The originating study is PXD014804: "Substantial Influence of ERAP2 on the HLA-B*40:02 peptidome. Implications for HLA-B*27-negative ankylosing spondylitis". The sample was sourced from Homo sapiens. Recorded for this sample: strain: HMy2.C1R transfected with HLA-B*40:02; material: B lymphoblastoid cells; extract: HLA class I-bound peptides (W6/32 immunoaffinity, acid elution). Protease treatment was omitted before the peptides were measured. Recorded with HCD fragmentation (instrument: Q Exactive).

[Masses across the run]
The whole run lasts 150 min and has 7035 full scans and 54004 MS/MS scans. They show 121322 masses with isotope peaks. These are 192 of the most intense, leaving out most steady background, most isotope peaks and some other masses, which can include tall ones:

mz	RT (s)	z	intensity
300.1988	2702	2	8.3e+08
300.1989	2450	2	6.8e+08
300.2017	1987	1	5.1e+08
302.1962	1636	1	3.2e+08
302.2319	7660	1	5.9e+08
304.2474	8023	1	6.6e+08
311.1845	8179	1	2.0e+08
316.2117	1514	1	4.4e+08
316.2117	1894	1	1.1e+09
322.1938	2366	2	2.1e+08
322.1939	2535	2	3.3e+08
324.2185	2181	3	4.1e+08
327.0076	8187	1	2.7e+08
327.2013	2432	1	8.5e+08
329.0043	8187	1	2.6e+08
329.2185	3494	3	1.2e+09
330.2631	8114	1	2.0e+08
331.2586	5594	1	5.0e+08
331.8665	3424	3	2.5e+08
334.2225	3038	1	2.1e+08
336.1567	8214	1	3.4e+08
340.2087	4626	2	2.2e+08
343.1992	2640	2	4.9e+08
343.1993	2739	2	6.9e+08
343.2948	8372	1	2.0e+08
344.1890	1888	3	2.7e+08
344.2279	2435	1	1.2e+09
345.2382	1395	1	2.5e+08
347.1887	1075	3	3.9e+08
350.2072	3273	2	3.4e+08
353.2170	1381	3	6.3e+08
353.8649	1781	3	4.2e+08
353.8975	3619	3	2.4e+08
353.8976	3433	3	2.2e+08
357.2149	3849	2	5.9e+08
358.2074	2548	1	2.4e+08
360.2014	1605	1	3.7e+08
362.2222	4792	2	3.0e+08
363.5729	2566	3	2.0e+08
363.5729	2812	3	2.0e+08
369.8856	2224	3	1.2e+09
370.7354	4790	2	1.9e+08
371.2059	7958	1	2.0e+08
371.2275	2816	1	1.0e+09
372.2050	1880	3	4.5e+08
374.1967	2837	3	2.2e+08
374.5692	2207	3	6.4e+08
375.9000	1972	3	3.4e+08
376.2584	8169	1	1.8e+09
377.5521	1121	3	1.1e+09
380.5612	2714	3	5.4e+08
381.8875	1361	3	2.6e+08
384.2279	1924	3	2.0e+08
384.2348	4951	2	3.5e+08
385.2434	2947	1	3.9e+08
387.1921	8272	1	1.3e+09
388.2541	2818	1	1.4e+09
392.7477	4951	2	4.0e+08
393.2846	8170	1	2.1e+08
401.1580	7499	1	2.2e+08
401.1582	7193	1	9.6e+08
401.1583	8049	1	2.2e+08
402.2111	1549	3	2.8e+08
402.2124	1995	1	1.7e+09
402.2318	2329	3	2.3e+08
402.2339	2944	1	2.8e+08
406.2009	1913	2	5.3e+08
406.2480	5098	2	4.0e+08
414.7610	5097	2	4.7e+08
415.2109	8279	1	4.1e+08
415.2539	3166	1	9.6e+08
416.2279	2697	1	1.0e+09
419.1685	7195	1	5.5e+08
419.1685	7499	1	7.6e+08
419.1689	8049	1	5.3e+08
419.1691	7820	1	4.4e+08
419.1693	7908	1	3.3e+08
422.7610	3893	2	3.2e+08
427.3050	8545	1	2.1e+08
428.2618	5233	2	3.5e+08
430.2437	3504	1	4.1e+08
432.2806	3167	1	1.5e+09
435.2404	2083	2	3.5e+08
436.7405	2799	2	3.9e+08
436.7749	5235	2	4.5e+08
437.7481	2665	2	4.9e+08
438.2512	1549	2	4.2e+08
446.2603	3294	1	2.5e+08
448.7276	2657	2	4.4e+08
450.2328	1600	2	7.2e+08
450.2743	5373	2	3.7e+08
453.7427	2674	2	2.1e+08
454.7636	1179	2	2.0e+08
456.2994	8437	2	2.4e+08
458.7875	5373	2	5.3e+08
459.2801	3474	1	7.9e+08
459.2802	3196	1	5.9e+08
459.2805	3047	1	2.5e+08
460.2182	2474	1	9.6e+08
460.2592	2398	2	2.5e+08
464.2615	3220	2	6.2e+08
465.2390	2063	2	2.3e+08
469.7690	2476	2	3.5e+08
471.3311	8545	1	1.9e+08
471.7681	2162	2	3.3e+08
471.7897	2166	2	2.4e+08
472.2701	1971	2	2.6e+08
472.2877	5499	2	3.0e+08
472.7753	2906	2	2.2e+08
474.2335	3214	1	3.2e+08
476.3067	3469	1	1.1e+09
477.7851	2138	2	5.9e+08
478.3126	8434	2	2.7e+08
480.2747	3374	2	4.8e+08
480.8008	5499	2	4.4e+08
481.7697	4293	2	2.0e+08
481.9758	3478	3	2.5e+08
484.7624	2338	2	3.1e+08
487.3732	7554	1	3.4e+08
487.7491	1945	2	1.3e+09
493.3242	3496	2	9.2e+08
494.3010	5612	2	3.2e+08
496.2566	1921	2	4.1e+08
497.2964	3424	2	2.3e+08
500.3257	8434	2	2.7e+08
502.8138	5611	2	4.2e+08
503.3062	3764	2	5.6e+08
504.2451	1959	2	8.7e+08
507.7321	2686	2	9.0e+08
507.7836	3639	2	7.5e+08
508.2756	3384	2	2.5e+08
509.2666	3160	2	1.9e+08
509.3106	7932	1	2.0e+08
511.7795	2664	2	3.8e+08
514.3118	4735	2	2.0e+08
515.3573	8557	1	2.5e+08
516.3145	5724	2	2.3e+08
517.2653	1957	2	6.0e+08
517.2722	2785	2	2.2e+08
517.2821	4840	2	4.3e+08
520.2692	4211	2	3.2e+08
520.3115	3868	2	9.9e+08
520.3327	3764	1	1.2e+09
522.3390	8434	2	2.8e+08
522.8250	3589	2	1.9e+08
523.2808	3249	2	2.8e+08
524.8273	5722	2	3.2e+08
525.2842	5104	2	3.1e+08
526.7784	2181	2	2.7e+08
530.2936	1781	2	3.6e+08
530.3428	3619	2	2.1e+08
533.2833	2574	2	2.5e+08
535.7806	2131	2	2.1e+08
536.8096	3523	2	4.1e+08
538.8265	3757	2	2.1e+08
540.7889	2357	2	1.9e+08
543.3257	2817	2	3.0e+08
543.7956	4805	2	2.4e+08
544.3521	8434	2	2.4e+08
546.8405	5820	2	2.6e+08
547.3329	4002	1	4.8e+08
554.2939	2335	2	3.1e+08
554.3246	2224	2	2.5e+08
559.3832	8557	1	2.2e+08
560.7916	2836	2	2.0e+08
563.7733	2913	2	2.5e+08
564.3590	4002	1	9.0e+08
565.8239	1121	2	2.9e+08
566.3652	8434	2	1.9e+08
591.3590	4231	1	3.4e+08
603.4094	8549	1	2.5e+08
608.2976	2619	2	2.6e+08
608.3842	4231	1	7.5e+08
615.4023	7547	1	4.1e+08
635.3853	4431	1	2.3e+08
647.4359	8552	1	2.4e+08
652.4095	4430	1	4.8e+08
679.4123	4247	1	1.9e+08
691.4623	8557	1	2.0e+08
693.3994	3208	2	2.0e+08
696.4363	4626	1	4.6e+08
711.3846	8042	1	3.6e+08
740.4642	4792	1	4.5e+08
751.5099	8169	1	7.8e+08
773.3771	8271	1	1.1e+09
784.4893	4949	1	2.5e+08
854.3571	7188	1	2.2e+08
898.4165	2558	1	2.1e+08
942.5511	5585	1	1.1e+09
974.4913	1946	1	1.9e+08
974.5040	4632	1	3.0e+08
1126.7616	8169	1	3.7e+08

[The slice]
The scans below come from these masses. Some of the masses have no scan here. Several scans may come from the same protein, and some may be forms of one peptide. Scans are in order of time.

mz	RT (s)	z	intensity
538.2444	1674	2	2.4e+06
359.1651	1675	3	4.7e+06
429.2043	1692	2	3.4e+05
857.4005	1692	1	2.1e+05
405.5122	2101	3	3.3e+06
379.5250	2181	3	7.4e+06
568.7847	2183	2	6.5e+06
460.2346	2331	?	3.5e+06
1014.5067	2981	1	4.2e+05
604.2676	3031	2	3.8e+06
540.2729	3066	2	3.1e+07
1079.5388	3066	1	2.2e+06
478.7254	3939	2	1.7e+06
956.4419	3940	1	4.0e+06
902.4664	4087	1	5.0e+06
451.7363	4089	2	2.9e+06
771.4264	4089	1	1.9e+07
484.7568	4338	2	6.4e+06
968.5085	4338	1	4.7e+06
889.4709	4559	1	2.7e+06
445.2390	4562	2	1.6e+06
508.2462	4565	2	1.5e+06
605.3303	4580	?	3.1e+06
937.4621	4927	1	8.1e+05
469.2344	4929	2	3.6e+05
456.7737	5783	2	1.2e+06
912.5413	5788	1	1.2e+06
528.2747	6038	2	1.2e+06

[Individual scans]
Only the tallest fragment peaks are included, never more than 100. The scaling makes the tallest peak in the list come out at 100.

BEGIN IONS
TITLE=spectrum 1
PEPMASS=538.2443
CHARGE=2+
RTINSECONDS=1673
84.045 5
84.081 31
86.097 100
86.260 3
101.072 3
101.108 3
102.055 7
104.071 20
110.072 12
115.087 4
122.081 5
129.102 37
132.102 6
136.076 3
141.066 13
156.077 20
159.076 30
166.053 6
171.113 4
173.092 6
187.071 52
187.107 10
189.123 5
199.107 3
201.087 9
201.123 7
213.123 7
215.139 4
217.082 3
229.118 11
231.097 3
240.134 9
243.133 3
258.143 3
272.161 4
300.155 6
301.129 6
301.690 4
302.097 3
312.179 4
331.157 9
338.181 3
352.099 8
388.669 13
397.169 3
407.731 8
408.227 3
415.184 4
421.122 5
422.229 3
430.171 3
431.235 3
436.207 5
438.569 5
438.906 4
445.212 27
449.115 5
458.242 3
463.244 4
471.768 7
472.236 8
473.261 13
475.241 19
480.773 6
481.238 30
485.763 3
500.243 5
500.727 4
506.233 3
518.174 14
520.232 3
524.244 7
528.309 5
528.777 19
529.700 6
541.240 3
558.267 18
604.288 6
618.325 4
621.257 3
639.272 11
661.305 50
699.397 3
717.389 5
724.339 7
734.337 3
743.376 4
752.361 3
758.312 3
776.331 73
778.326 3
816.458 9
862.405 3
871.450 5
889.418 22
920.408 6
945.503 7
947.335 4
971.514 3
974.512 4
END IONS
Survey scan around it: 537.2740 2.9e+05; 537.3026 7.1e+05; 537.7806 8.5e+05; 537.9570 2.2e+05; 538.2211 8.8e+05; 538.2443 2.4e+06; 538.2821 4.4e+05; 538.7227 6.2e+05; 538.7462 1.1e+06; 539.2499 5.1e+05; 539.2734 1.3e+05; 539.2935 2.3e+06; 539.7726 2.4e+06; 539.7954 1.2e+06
Hits:
1. GEIDGEYRH | almost certain, 99%
From: Coatomer subunit delta (ARCN1, P48444)
Fragment annotation: imm E-H2O = 84.045, imm L/I = 86.097, imm E = 102.055, imm H = 110.072, imm Y = 136.076, y(1) = 156.077, a(2) = 159.076, b(2) = 187.071, int. ID-CO = 201.123, int. EI-CO = 215.139, int. ID = 229.118, int. EI = 243.133, a(3) = 272.161, b(3) = 300.155, int. DGE = 302.097, y(2) = 312.179, y(5)++ = 331.157, y(6)++ = 388.669, b(4)-H2O = 397.169, b(4) = 415.184, y(7)-H2O++ = 436.207, y(7)++ = 445.212, y(3) = 475.241, y(8)-H2O++ = 500.727, int. GEYR = 506.233, y(4) = 604.288, y(5) = 661.305, y(6) = 776.331, y(7) = 889.418, b(8) = 920.408

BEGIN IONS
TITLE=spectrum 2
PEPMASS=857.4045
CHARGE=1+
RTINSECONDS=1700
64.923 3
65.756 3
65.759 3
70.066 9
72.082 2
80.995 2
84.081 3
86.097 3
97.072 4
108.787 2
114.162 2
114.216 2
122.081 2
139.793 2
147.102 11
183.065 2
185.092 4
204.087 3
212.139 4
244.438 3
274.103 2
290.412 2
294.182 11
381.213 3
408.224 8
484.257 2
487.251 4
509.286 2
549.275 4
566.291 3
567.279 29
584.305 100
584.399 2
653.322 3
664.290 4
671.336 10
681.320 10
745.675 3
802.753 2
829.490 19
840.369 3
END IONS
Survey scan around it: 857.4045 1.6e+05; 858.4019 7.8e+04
Hits:
1. GESPPVNGT | highly likely, 90%
From: MARCKS-related protein (MARCKSL1, P49006)
Fragment annotation: imm P = 70.066, imm V = 72.082, int. SP = 185.092, b(3) = 274.103, int. PPV = 294.182, int. SPPV = 381.213, int. PPVN = 408.224, y(5) = 487.251, y(6)-H2O = 566.291, b(6) = 567.279, y(6) = 584.305, y(7)-H2O = 653.322, b(7)-NH3 = 664.290, y(7) = 671.336, b(7) = 681.320, precursor-NH3 = 840.369

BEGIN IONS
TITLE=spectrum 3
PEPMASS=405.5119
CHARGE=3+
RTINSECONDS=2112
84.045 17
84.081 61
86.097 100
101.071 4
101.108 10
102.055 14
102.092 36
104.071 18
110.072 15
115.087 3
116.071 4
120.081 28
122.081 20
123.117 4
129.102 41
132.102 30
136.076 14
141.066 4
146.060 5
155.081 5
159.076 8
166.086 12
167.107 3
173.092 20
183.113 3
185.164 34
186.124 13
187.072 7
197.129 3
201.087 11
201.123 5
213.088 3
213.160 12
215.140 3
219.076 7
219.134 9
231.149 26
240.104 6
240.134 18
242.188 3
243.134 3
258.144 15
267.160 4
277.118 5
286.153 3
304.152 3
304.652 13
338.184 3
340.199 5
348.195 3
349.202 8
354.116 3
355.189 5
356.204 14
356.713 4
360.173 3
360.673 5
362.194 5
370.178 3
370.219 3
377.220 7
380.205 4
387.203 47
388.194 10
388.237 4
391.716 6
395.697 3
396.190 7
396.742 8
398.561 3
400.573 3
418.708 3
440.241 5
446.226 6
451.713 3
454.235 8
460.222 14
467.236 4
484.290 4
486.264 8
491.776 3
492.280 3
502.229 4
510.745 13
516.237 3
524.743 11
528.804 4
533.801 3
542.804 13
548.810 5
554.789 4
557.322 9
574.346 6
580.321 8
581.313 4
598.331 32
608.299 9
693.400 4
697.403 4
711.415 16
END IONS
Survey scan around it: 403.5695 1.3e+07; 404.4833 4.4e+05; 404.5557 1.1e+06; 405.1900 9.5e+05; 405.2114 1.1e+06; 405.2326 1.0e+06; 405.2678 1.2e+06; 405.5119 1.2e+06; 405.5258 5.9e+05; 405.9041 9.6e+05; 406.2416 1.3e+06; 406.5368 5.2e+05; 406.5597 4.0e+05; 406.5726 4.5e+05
Hits: none found

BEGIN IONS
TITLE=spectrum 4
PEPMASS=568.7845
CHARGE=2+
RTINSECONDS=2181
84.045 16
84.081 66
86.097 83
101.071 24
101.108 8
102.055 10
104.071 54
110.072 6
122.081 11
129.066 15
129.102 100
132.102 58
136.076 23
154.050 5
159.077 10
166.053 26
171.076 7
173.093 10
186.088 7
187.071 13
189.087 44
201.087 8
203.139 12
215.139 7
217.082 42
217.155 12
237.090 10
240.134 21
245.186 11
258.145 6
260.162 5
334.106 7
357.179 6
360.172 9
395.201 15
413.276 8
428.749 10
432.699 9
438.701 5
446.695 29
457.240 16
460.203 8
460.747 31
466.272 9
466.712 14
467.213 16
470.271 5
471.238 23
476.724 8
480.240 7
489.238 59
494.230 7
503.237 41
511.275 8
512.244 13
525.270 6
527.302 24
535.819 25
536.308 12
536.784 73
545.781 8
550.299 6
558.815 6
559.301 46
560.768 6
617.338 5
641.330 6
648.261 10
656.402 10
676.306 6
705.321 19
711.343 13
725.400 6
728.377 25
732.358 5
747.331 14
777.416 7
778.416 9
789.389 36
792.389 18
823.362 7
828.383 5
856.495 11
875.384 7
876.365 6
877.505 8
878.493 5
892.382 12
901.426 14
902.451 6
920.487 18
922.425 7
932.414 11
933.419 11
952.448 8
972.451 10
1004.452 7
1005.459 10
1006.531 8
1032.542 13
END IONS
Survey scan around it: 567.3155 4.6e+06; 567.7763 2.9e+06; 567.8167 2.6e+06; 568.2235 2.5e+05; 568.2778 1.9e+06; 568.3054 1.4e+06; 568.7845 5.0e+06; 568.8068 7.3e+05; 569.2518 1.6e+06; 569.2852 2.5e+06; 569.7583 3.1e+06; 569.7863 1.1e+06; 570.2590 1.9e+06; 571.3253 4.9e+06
Hits:
1. SEKDRM[+15.9949]ELL | almost certain, 99%
From: Arginine/serine-rich protein 1 (RSRP1, Q9BUV0)
Fragment annotation: imm E-H2O = 84.045, imm K-NH3 = 84.081, imm L/I = 86.097, imm K = 101.108, imm E = 102.055, y(1) = 132.102, a(2) = 189.087, b(2) = 217.082, y(2) = 245.186, y(7)-CH4SO++ = 428.749, b(7)++ = 446.695, b(4) = 460.203, y(7)++ = 460.747, b(8)-H2O++ = 494.230, b(8)++ = 503.237, y(8)++ = 525.270, precursor-CH4SO++ = 536.784, y(6) = 792.389, b(7)-CH4SO = 828.383, b(7) = 892.382, y(7) = 920.487, b(8) = 1005.459
Apparently also in the isolation window: KEM[+15.9949]QDVQGAL/2 at m/z 567.78, with y(2) = 203.139, b(2) = 258.145, y(3) = 260.162, b(5) = 648.261, b(6) = 747.331, b(8) = 932.414

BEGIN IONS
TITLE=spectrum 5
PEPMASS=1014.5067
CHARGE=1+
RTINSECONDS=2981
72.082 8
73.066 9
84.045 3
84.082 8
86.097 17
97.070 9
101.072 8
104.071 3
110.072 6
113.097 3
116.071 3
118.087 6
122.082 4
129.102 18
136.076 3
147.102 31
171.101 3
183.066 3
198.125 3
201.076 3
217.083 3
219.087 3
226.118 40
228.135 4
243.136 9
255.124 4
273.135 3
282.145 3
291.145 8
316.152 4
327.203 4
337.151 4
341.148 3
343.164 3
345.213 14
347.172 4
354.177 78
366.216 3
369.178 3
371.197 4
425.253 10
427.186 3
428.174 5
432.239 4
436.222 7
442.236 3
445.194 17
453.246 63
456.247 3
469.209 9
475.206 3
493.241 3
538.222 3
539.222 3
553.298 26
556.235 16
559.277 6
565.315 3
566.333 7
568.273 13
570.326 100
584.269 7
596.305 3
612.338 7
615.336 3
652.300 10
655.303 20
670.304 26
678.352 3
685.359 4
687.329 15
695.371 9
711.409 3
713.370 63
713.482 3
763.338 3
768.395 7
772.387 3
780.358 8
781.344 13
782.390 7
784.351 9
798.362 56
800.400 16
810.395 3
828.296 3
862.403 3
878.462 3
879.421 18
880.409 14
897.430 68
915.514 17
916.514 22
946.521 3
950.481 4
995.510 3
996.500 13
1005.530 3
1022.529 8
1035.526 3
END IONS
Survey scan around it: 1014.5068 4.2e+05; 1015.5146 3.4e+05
Hits:
1. LESDPQQVV | almost certain, 99%
From: Coatomer subunit zeta-1 (COPZ1, P61923)
Fragment annotation: imm V = 72.082, imm E-H2O = 84.045, imm L/I = 86.097, imm Q = 101.072, y(1) = 118.087, b(2) = 243.136, y(3)-H2O = 327.203, int. DPQ = 341.148, y(3) = 345.213, int. PQQ = 354.177, b(4)-H2O = 427.186, b(4) = 445.194, int. PQQV = 453.246, y(4)-NH3 = 456.247, y(5)-NH3 = 553.298, y(5) = 570.326, b(6)-H2O = 652.300, b(6) = 670.304, y(6) = 685.359, y(7) = 772.387, b(7)-H2O = 780.358, b(7)-NH3 = 781.344, b(7) = 798.362, b(8)-H2O = 879.421, b(8)-NH3 = 880.409, b(8) = 897.430, precursor-H2O = 996.500

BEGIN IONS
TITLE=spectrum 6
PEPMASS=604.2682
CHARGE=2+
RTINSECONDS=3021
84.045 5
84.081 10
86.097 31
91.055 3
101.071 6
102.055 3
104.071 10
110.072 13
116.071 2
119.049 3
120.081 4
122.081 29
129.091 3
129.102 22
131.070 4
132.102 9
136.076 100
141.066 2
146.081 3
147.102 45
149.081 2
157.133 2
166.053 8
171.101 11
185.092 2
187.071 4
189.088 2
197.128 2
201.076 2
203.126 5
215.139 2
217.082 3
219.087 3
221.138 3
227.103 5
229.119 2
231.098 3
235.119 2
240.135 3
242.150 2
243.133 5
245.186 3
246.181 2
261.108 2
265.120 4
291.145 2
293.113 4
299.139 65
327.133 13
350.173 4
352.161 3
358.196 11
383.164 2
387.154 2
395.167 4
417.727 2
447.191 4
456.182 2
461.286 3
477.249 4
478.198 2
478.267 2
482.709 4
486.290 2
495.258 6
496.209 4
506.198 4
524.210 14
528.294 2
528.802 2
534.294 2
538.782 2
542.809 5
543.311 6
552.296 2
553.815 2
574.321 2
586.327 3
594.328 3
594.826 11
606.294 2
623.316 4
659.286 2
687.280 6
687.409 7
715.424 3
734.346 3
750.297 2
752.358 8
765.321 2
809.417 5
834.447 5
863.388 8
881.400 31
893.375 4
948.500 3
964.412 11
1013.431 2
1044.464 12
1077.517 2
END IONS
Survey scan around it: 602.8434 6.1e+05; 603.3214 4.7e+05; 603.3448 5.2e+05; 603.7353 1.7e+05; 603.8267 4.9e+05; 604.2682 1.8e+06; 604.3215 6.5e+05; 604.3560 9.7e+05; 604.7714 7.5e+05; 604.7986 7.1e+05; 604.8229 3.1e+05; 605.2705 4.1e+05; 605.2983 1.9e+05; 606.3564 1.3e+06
Hits:
1. YYEEQHPEL | almost certain, 99%
From: Interleukin-32 (IL32, P24001)
Fragment annotation: imm E-H2O = 84.045, imm L/I = 86.097, imm Q = 101.071, imm E = 102.055, imm H = 110.072, y(1) = 132.102, imm Y = 136.076, int. PE = 227.103, int. HP = 235.119, y(2)-H2O = 243.133, int. YE-CO = 265.120, int. YE = 293.113, a(2) = 299.139, b(2) = 327.133, y(3) = 358.196, int. EEQ = 387.154, int. EQH = 395.167, b(3) = 456.182, y(4)-H2O = 477.249, y(4) = 495.258, int. EEQH = 524.210, y(5)-NH3 = 606.294, y(5) = 623.316, y(6)-H2O = 734.346, y(6) = 752.358, y(7)-H2O = 863.388, y(7) = 881.400, y(8) = 1044.464

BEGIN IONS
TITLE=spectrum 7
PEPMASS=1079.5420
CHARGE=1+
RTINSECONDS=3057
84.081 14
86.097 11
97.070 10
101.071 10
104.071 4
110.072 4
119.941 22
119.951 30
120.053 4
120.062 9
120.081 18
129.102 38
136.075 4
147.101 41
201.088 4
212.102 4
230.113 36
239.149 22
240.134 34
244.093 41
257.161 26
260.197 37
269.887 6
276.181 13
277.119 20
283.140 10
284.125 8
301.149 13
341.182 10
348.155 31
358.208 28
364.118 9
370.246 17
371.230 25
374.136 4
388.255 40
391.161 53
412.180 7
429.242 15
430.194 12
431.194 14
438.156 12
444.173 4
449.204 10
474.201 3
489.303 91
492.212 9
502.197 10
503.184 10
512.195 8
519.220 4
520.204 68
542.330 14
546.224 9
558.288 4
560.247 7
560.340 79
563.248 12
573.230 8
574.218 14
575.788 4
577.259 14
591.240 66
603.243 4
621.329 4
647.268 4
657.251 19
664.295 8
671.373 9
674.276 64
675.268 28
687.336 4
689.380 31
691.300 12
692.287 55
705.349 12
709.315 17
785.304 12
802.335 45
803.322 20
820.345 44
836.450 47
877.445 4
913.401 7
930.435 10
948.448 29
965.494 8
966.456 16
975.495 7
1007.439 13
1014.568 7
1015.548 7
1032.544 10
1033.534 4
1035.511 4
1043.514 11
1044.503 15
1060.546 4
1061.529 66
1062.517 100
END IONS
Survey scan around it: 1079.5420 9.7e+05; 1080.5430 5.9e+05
Hits:
1. NEFEATQKL | almost certain, 99%
From: Nuclear factor interleukin-3-regulated protein (NFIL3, Q16649)
Fragment annotation: imm K-NH3 = 84.081, imm L/I = 86.097, imm Q = 101.071, imm F = 120.081, int. EA = 201.088, int. TQ-H2O = 212.102, int. TQ = 230.113, b(2) = 244.093, int. QK = 257.161, y(2) = 260.197, int. EF = 277.119, int. ATQ-H2O = 283.140, int. ATQ = 301.149, int. FEA = 348.155, int. TQK = 358.208, y(3)-H2O = 370.246, y(3) = 388.255, b(3) = 391.161, int. ATQK = 429.242, int. EATQ = 430.194, int. FEAT = 449.204, y(4) = 489.303, a(4) = 492.212, b(4)-H2O = 502.197, b(4) = 520.204, y(5)-H2O = 542.330, y(5) = 560.340, a(5) = 563.248, b(5)-H2O = 573.230, b(5)-NH3 = 574.218, b(5) = 591.240, a(6) = 664.295, y(6)-H2O = 671.373, b(6)-H2O = 674.276, b(6)-NH3 = 675.268, y(6) = 689.380, b(6) = 692.287, b(7)-H2O = 802.335, b(7)-NH3 = 803.322, b(7) = 820.345, y(7) = 836.450, b(8)-H2O = 930.435, b(8) = 948.448, y(8) = 965.494, precursor-H2O = 1061.529, precursor-NH3 = 1062.517

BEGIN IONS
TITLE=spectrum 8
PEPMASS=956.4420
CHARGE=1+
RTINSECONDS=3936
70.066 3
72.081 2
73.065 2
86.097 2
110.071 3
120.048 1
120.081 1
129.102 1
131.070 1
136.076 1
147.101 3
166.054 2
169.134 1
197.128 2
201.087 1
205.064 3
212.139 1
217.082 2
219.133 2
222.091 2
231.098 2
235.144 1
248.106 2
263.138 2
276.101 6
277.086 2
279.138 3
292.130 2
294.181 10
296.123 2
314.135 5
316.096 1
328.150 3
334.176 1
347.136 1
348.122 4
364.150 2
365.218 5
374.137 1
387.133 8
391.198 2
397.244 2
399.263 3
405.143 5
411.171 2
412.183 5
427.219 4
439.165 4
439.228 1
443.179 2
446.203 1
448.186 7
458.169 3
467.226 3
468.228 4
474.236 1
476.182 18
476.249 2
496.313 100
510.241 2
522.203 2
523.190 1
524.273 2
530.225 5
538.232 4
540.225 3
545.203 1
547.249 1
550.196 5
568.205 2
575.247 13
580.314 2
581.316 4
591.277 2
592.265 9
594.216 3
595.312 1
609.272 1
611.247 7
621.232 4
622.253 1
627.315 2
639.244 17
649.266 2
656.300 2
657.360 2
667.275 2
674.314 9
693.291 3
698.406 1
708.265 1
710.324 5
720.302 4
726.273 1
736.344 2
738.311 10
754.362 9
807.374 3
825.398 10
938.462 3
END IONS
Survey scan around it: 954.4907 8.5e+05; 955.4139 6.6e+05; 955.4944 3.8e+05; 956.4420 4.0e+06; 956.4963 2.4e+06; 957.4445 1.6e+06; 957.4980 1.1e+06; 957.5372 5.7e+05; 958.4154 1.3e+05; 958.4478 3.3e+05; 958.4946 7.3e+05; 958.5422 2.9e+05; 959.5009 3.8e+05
Hits:
1. AEM[+15.9949]GAYVSL | almost certain, 99%
From: Eukaryotic translation initiation factor 2 subunit 1 (EIF2S1, P05198)
Fragment annotation: imm V = 72.081, imm L/I = 86.097, imm Y = 136.076, b(2) = 201.087, y(2) = 219.133, b(3) = 348.122, b(4)-H2O = 387.133, b(4) = 405.143, b(5)-CH4SO = 412.183, a(5) = 448.186, b(5)-H2O = 458.169, b(5) = 476.182, b(6)-CH4SO = 575.247, a(6) = 611.247, b(6)-H2O = 621.232, b(6) = 639.244, b(7)-CH4SO = 674.314, b(7)-H2O = 720.302, b(7) = 738.311

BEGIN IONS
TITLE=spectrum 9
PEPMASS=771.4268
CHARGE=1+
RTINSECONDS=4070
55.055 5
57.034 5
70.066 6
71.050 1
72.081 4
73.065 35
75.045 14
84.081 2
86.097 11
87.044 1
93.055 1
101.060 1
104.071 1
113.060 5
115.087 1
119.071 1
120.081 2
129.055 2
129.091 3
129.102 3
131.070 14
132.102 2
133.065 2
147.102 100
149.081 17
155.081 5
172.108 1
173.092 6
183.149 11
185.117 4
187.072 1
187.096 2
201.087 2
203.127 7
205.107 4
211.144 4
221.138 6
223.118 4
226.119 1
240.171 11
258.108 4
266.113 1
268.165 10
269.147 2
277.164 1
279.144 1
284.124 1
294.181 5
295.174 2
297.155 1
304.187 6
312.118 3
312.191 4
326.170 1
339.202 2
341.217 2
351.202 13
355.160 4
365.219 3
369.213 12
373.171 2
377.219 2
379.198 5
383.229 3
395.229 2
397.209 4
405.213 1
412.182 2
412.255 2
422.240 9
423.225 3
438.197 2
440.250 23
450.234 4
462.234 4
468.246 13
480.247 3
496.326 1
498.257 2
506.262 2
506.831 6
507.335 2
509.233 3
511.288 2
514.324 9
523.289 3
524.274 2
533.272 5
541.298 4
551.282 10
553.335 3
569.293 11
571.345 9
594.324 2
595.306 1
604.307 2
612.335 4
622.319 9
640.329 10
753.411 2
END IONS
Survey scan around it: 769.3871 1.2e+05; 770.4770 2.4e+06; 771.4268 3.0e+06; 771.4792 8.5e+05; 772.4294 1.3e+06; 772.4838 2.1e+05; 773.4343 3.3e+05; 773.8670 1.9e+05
Hits:
1. AEGPITAL | about even, 50%
2. AEGPLTAI | about even, 50%
Leucine and isoleucine cannot be told apart here.
From: Solute carrier family 12 member 9 (SLC12A9, Q9BXP2) (or a close relative)
Fragment annotation (best match): imm P = 70.066, imm L/I = 86.097, y(1) = 132.102, a(2) = 173.092, b(2) = 201.087, b(3) = 258.108, int. EGP-H2O = 266.113, int. GPI = 268.165, int. EGP = 284.124, int. PIT-H2O = 294.181, y(3) = 304.187, int. PIT = 312.191, b(4) = 355.160, int. GPIT = 369.213, int. PITA = 383.229, int. EGPI = 397.209, a(5) = 440.250, b(5)-H2O = 450.234, b(5) = 468.246, y(5) = 514.324, a(6) = 541.298, b(6)-H2O = 551.282, y(6)-H2O = 553.335, b(6) = 569.293, y(6) = 571.345, a(7) = 612.335, b(7)-H2O = 622.319, b(7) = 640.329, precursor-H2O = 753.411

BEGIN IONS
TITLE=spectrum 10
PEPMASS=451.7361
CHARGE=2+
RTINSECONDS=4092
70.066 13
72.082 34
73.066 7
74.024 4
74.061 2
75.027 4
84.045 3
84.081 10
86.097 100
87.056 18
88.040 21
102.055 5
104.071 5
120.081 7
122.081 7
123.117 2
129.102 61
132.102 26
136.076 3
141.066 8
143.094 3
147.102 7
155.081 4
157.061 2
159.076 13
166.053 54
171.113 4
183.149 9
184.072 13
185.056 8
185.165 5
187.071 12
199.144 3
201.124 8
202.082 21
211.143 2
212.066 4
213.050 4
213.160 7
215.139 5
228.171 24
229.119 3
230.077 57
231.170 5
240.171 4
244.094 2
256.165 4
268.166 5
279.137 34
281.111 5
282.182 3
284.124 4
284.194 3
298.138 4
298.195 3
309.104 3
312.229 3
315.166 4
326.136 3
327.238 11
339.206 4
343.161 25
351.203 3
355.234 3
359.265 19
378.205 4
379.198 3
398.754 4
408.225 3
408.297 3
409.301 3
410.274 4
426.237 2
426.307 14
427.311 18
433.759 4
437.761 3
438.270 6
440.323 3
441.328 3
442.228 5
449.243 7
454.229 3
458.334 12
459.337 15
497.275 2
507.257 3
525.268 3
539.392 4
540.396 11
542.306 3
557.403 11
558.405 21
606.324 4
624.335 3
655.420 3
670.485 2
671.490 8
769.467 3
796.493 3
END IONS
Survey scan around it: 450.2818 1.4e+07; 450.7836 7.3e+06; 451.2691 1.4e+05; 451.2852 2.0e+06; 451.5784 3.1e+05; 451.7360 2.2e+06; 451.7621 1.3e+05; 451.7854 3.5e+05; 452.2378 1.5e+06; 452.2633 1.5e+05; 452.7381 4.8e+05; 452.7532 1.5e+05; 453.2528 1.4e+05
Hits:
1. GEGPIAVIM[+15.9949] | almost certain, 99%
From: Probable ATP-dependent RNA helicase DDX46 (DDX46, Q7L014)
Fragment annotation: imm P = 70.066, imm V = 72.082, imm E-H2O = 84.045, imm L/I = 86.097, imm E = 102.055, a(2) = 159.076, y(1) = 166.053, b(2) = 187.071, y(2)-CH4SO = 215.139, b(3) = 244.094, int. GPI = 268.166, y(2) = 279.137, int. PIA = 282.182, int. EGP = 284.124, int. GPIA = 339.206, y(3) = 378.205, a(5) = 426.237, y(4) = 449.243, b(5) = 454.229, a(6) = 497.275, b(6)-H2O = 507.257, b(6) = 525.268, b(7)-H2O = 606.324, b(7) = 624.335
Apparently also in the isolation window: NDIVVKVL/2 at m/z 450.28, with y(1) = 132.102, b(2) = 230.077, y(2) = 231.170, b(3) = 343.161, y(3) = 359.265, b(4) = 442.228, y(4) = 458.334, y(5) = 557.403, y(6) = 670.485

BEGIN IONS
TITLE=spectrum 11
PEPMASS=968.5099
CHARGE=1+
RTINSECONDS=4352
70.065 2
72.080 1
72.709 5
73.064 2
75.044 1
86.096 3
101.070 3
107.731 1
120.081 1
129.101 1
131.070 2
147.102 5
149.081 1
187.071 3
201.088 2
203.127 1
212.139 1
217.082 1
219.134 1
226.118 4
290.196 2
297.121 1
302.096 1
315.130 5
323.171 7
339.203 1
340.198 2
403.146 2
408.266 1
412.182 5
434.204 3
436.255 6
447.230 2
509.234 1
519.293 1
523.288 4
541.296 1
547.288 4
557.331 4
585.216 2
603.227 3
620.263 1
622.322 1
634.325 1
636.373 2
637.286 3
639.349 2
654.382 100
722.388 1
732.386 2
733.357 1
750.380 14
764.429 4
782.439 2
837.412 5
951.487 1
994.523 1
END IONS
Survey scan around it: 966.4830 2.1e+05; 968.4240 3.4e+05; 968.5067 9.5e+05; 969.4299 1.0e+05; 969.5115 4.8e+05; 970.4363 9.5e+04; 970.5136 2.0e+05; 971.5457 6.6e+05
Hits:
1. GEQPPQLSL | almost certain, 99%
From: Phosphatidate phosphatase LPIN1 (LPIN1, Q14693)
Fragment annotation: imm P = 70.065, imm L/I = 86.096, imm Q = 101.070, b(2) = 187.071, y(2) = 219.134, int. QP = 226.118, b(3) = 315.130, int. QPP = 323.171, int. PQL = 339.203, b(4) = 412.182, int. PPQL = 436.255, b(5) = 509.234, int. PPQLS = 523.288, y(5) = 557.331, b(6)-NH3 = 620.263, y(6)-H2O = 636.373, y(6) = 654.382, b(7)-NH3 = 733.357, b(7) = 750.380, y(7)-H2O = 764.429, y(7) = 782.439, b(8) = 837.412, precursor-NH3 = 951.487

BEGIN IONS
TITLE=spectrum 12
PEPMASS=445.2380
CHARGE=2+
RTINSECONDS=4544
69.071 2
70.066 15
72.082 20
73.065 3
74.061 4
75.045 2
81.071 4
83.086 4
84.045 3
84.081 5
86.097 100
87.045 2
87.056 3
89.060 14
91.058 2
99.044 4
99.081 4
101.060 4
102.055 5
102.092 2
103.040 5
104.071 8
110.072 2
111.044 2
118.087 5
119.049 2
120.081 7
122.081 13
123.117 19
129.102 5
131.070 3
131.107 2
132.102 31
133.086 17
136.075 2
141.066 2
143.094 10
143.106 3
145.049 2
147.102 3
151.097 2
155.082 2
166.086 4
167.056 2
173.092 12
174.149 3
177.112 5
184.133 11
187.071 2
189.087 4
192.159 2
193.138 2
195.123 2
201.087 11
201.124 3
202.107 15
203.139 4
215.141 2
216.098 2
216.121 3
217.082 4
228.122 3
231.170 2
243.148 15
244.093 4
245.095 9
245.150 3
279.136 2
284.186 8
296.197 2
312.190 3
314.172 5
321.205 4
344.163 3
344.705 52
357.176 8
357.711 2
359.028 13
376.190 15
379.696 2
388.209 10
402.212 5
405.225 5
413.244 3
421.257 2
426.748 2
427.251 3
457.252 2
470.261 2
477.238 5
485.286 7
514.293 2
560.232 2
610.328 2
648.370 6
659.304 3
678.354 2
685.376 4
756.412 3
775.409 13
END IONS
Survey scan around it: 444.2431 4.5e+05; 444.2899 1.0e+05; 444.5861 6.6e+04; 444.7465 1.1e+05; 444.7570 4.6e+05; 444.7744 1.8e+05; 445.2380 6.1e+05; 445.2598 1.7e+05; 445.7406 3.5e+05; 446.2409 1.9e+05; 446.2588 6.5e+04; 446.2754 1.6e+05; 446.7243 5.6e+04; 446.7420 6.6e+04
Hits:
1. AELVTPM[+15.9949]L | almost certain, 99%
From: Eukaryotic translation initiation factor 4 gamma 3 (EIF4G3, O43432)
Fragment annotation: imm P = 70.066, imm V = 72.082, imm T = 74.061, imm E-H2O = 84.045, imm L/I = 86.097, imm E = 102.055, y(1) = 132.102, a(2) = 173.092, b(2) = 201.087, y(2)-CH4SO = 215.141, y(2) = 279.136, y(3)-CH4SO = 312.190, b(3) = 314.172, y(3) = 376.190, b(4) = 413.244, y(4) = 477.238, b(5) = 514.293

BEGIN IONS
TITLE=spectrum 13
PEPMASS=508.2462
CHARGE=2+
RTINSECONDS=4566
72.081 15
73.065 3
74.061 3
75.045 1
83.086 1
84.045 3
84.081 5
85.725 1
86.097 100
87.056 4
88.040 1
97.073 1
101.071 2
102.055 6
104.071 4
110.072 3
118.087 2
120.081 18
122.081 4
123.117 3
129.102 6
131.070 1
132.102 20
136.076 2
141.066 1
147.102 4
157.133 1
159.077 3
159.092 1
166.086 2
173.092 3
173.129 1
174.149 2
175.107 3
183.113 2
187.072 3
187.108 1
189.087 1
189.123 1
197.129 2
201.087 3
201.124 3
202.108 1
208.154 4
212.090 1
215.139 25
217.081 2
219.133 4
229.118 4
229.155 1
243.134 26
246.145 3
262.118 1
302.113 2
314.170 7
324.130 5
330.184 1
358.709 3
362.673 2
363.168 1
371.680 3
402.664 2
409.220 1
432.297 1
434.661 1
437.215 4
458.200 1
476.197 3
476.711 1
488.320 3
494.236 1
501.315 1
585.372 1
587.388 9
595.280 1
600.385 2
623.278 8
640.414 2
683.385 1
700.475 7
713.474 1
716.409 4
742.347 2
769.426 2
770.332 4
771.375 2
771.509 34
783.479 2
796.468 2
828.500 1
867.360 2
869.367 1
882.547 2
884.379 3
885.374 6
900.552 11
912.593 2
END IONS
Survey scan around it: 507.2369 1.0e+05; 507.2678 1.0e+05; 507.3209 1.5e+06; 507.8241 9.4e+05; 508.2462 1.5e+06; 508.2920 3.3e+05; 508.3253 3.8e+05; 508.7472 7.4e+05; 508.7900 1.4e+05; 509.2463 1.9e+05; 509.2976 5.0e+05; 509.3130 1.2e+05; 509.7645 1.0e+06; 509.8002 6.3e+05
Hits:
1. GEHLGEFNL | almost certain, 99%
From: Phosphatidylserine decarboxylase proenzyme, mitochondrial (PISD, Q9UG56)
Fragment annotation: imm E-H2O = 84.045, imm L/I = 86.097, imm N = 87.056, imm E = 102.055, imm H = 110.072, imm F = 120.081, y(1) = 132.102, a(2) = 159.077, b(2) = 187.072, y(2)-NH3 = 229.118, y(2) = 246.145, b(3) = 324.130, a(4) = 409.220, b(4) = 437.215, b(5) = 494.236, a(6) = 595.280, b(6) = 623.278, b(8)-NH3 = 867.360
Apparently also in the isolation window: IEALVRTVL/2 at m/z 507.32, with b(2) = 243.134, b(3) = 314.170, y(4) = 488.320, y(5) = 587.388, y(6) = 700.475, y(7) = 771.509, b(8) = 882.547, y(8) = 900.552

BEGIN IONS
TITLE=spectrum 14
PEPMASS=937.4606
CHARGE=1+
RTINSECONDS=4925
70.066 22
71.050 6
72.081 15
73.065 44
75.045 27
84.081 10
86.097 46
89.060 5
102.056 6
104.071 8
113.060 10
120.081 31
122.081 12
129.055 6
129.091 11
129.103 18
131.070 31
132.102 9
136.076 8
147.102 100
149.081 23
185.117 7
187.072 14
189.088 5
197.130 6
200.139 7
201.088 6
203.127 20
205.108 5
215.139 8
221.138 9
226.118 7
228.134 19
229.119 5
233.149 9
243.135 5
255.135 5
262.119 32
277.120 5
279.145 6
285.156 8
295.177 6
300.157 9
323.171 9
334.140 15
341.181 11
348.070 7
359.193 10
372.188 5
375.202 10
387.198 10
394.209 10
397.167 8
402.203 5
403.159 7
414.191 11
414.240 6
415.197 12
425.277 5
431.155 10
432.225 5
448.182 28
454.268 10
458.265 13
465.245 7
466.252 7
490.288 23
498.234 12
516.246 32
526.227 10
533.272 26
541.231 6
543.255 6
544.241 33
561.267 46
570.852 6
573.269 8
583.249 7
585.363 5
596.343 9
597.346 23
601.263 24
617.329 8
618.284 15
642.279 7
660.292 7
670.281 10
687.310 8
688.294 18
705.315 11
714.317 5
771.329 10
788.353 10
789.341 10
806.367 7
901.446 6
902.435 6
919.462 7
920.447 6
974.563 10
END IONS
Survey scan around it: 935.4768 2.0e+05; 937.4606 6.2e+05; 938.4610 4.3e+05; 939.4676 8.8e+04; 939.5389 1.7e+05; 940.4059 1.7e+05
Hits:
1. GEFNLGSTI | almost certain, 99%
From: Phosphatidylserine decarboxylase proenzyme, mitochondrial (PISD, Q9UG56)
Fragment annotation: imm L/I = 86.097, imm E = 102.056, imm F = 120.081, y(1) = 132.102, b(2) = 187.072, y(2)-H2O = 215.139, y(2) = 233.149, int. NLG = 285.156, b(3) = 334.140, y(4)-H2O = 359.193, int. NLGS = 372.188, int. FNL = 375.202, b(4)-NH3 = 431.155, int. FNLG = 432.225, b(4) = 448.182, y(5) = 490.288, a(5) = 533.272, b(5)-H2O = 543.255, b(5)-NH3 = 544.241, b(5) = 561.267, b(6)-NH3 = 601.263, b(6) = 618.284, b(7)-H2O = 687.310, b(7)-NH3 = 688.294, b(7) = 705.315, b(8)-H2O = 788.353, b(8)-NH3 = 789.341, b(8) = 806.367

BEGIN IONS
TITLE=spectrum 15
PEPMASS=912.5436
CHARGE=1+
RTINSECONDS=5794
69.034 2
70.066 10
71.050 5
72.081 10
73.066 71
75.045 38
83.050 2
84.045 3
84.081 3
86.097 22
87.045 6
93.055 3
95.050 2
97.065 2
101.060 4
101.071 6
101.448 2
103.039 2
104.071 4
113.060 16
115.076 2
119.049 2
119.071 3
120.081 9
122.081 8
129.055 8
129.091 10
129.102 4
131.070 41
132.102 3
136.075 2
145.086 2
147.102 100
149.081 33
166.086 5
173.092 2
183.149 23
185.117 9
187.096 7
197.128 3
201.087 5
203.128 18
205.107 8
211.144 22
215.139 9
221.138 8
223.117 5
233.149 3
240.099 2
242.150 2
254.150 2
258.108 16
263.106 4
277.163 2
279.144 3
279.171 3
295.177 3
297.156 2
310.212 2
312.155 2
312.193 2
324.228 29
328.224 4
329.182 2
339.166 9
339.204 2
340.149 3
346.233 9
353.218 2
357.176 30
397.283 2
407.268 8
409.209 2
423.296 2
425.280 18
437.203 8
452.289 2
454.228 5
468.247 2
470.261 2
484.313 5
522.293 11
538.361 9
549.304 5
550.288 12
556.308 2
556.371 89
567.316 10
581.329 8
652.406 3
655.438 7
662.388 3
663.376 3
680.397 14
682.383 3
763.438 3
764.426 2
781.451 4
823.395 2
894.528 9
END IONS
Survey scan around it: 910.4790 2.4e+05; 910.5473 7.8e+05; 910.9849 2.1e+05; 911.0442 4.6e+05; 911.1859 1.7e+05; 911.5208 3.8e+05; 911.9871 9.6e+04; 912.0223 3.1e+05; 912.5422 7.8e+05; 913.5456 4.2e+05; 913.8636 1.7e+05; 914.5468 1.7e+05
Hits:
1. QEVPILTL | highly likely, 85%
Fragment annotation: imm P = 70.066, imm V = 72.081, imm E-H2O = 84.045, imm L/I = 86.097, a(1) = 101.071, y(1) = 132.102, y(2)-H2O = 215.139, y(2) = 233.149, b(2) = 258.108, int. VPI = 310.212, int. PIL = 324.228, y(3)-H2O = 328.224, a(3) = 329.182, y(3) = 346.233, b(3) = 357.176, int. VPIL = 423.296, b(4)-NH3 = 437.203, b(4) = 454.228, y(5)-H2O = 538.361, b(5)-H2O = 549.304, b(5)-NH3 = 550.288, y(5) = 556.371, b(5) = 567.316, a(6) = 652.406, y(6) = 655.438, b(6)-H2O = 662.388, b(6)-NH3 = 663.376, b(6) = 680.397, b(7)-H2O = 763.438, b(7)-NH3 = 764.426, b(7) = 781.451, precursor-H2O = 894.528

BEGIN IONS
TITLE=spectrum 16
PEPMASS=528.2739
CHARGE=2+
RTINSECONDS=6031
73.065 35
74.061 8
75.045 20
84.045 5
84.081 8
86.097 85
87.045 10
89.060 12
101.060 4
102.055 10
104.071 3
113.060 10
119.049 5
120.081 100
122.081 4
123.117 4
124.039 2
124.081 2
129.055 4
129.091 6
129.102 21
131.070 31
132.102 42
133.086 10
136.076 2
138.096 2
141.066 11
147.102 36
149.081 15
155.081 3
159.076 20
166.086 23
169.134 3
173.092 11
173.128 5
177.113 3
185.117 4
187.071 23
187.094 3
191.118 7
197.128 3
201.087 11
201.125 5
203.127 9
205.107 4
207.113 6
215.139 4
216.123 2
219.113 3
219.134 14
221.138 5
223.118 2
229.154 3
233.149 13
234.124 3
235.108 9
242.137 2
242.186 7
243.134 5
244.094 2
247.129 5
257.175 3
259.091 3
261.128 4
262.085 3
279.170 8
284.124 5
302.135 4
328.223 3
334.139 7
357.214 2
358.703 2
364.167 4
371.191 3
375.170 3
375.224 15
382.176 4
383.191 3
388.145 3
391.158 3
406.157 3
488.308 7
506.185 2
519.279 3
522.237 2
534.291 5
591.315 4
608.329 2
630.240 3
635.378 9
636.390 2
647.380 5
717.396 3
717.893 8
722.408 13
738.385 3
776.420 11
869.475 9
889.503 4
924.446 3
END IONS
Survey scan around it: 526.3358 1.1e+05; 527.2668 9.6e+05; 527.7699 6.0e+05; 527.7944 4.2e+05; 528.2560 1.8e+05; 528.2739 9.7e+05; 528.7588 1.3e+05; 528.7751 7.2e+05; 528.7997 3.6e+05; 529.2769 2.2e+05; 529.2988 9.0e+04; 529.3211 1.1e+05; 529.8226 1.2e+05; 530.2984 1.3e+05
Hits:
1. GEFSFLKDL | almost certain, 99%
From: Chromatin assembly factor 1 subunit A (CHAF1A, Q13111)
Fragment annotation: imm E-H2O = 84.045, imm K-NH3 = 84.081, imm L/I = 86.097, imm E = 102.055, imm F = 120.081, y(1) = 132.102, a(2) = 159.076, b(2) = 187.071, y(2) = 247.129, b(3) = 334.139, y(3)-H2O = 357.214, int. FSF-H2O = 364.167, y(3) = 375.224, int. FSF = 382.176, y(4) = 488.308, y(5) = 635.378, y(6) = 722.408, y(7) = 869.475, b(8) = 924.446

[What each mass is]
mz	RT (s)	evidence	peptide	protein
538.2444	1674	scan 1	GEIDGEYRH	ARCN1
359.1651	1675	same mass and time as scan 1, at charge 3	GEIDGEYRH	ARCN1
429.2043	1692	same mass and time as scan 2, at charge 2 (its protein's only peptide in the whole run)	GESPPVNGT	MARCKSL1 (rests on one peptide)
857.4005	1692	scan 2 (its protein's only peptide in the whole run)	GESPPVNGT	MARCKSL1 (rests on one peptide)
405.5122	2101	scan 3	unassigned	-
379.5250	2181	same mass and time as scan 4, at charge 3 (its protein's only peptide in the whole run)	SEKDRM[+15.9949]ELL	RSRP1 (rests on one peptide)
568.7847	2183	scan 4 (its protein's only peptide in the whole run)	SEKDRM[+15.9949]ELL	RSRP1 (rests on one peptide)
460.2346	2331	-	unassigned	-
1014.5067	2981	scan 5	LESDPQQVV	COPZ1
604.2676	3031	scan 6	YYEEQHPEL	IL32
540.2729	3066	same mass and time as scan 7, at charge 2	NEFEATQKL	NFIL3
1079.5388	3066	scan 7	NEFEATQKL	NFIL3
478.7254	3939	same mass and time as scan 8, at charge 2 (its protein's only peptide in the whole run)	AEM[+15.9949]GAYVSL	EIF2S1 (rests on one peptide)
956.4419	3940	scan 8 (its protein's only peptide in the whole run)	AEM[+15.9949]GAYVSL	EIF2S1 (rests on one peptide)
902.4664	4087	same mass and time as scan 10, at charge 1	GEGPIAVIM[+15.9949]	DDX46
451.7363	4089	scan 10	GEGPIAVIM[+15.9949]	DDX46
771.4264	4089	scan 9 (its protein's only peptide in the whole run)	AEGPITAL (I or L uncertain)	SLC12A9 (or a close relative) (rests on one peptide)
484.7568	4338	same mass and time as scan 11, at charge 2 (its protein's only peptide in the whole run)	GEQPPQLSL	LPIN1 (rests on one peptide)
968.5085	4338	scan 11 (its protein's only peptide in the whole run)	GEQPPQLSL	LPIN1 (rests on one peptide)
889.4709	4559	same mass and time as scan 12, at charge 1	AELVTPM[+15.9949]L	EIF4G3
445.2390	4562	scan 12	AELVTPM[+15.9949]L	EIF4G3
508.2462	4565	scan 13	GEHLGEFNL	PISD
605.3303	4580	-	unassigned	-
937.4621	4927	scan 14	GEFNLGSTI	PISD
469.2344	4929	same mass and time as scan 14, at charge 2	GEFNLGSTI	PISD
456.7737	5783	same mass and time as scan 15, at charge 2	QEVPILTL	-
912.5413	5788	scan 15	QEVPILTL	-
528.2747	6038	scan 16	GEFSFLKDL	CHAF1A

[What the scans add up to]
- Scans 13 and 14: 2 peptides of Phosphatidylserine decarboxylase proenzyme, mitochondrial (PISD, Q9UG56). These scans cover residues 368-380 of its 409 residues.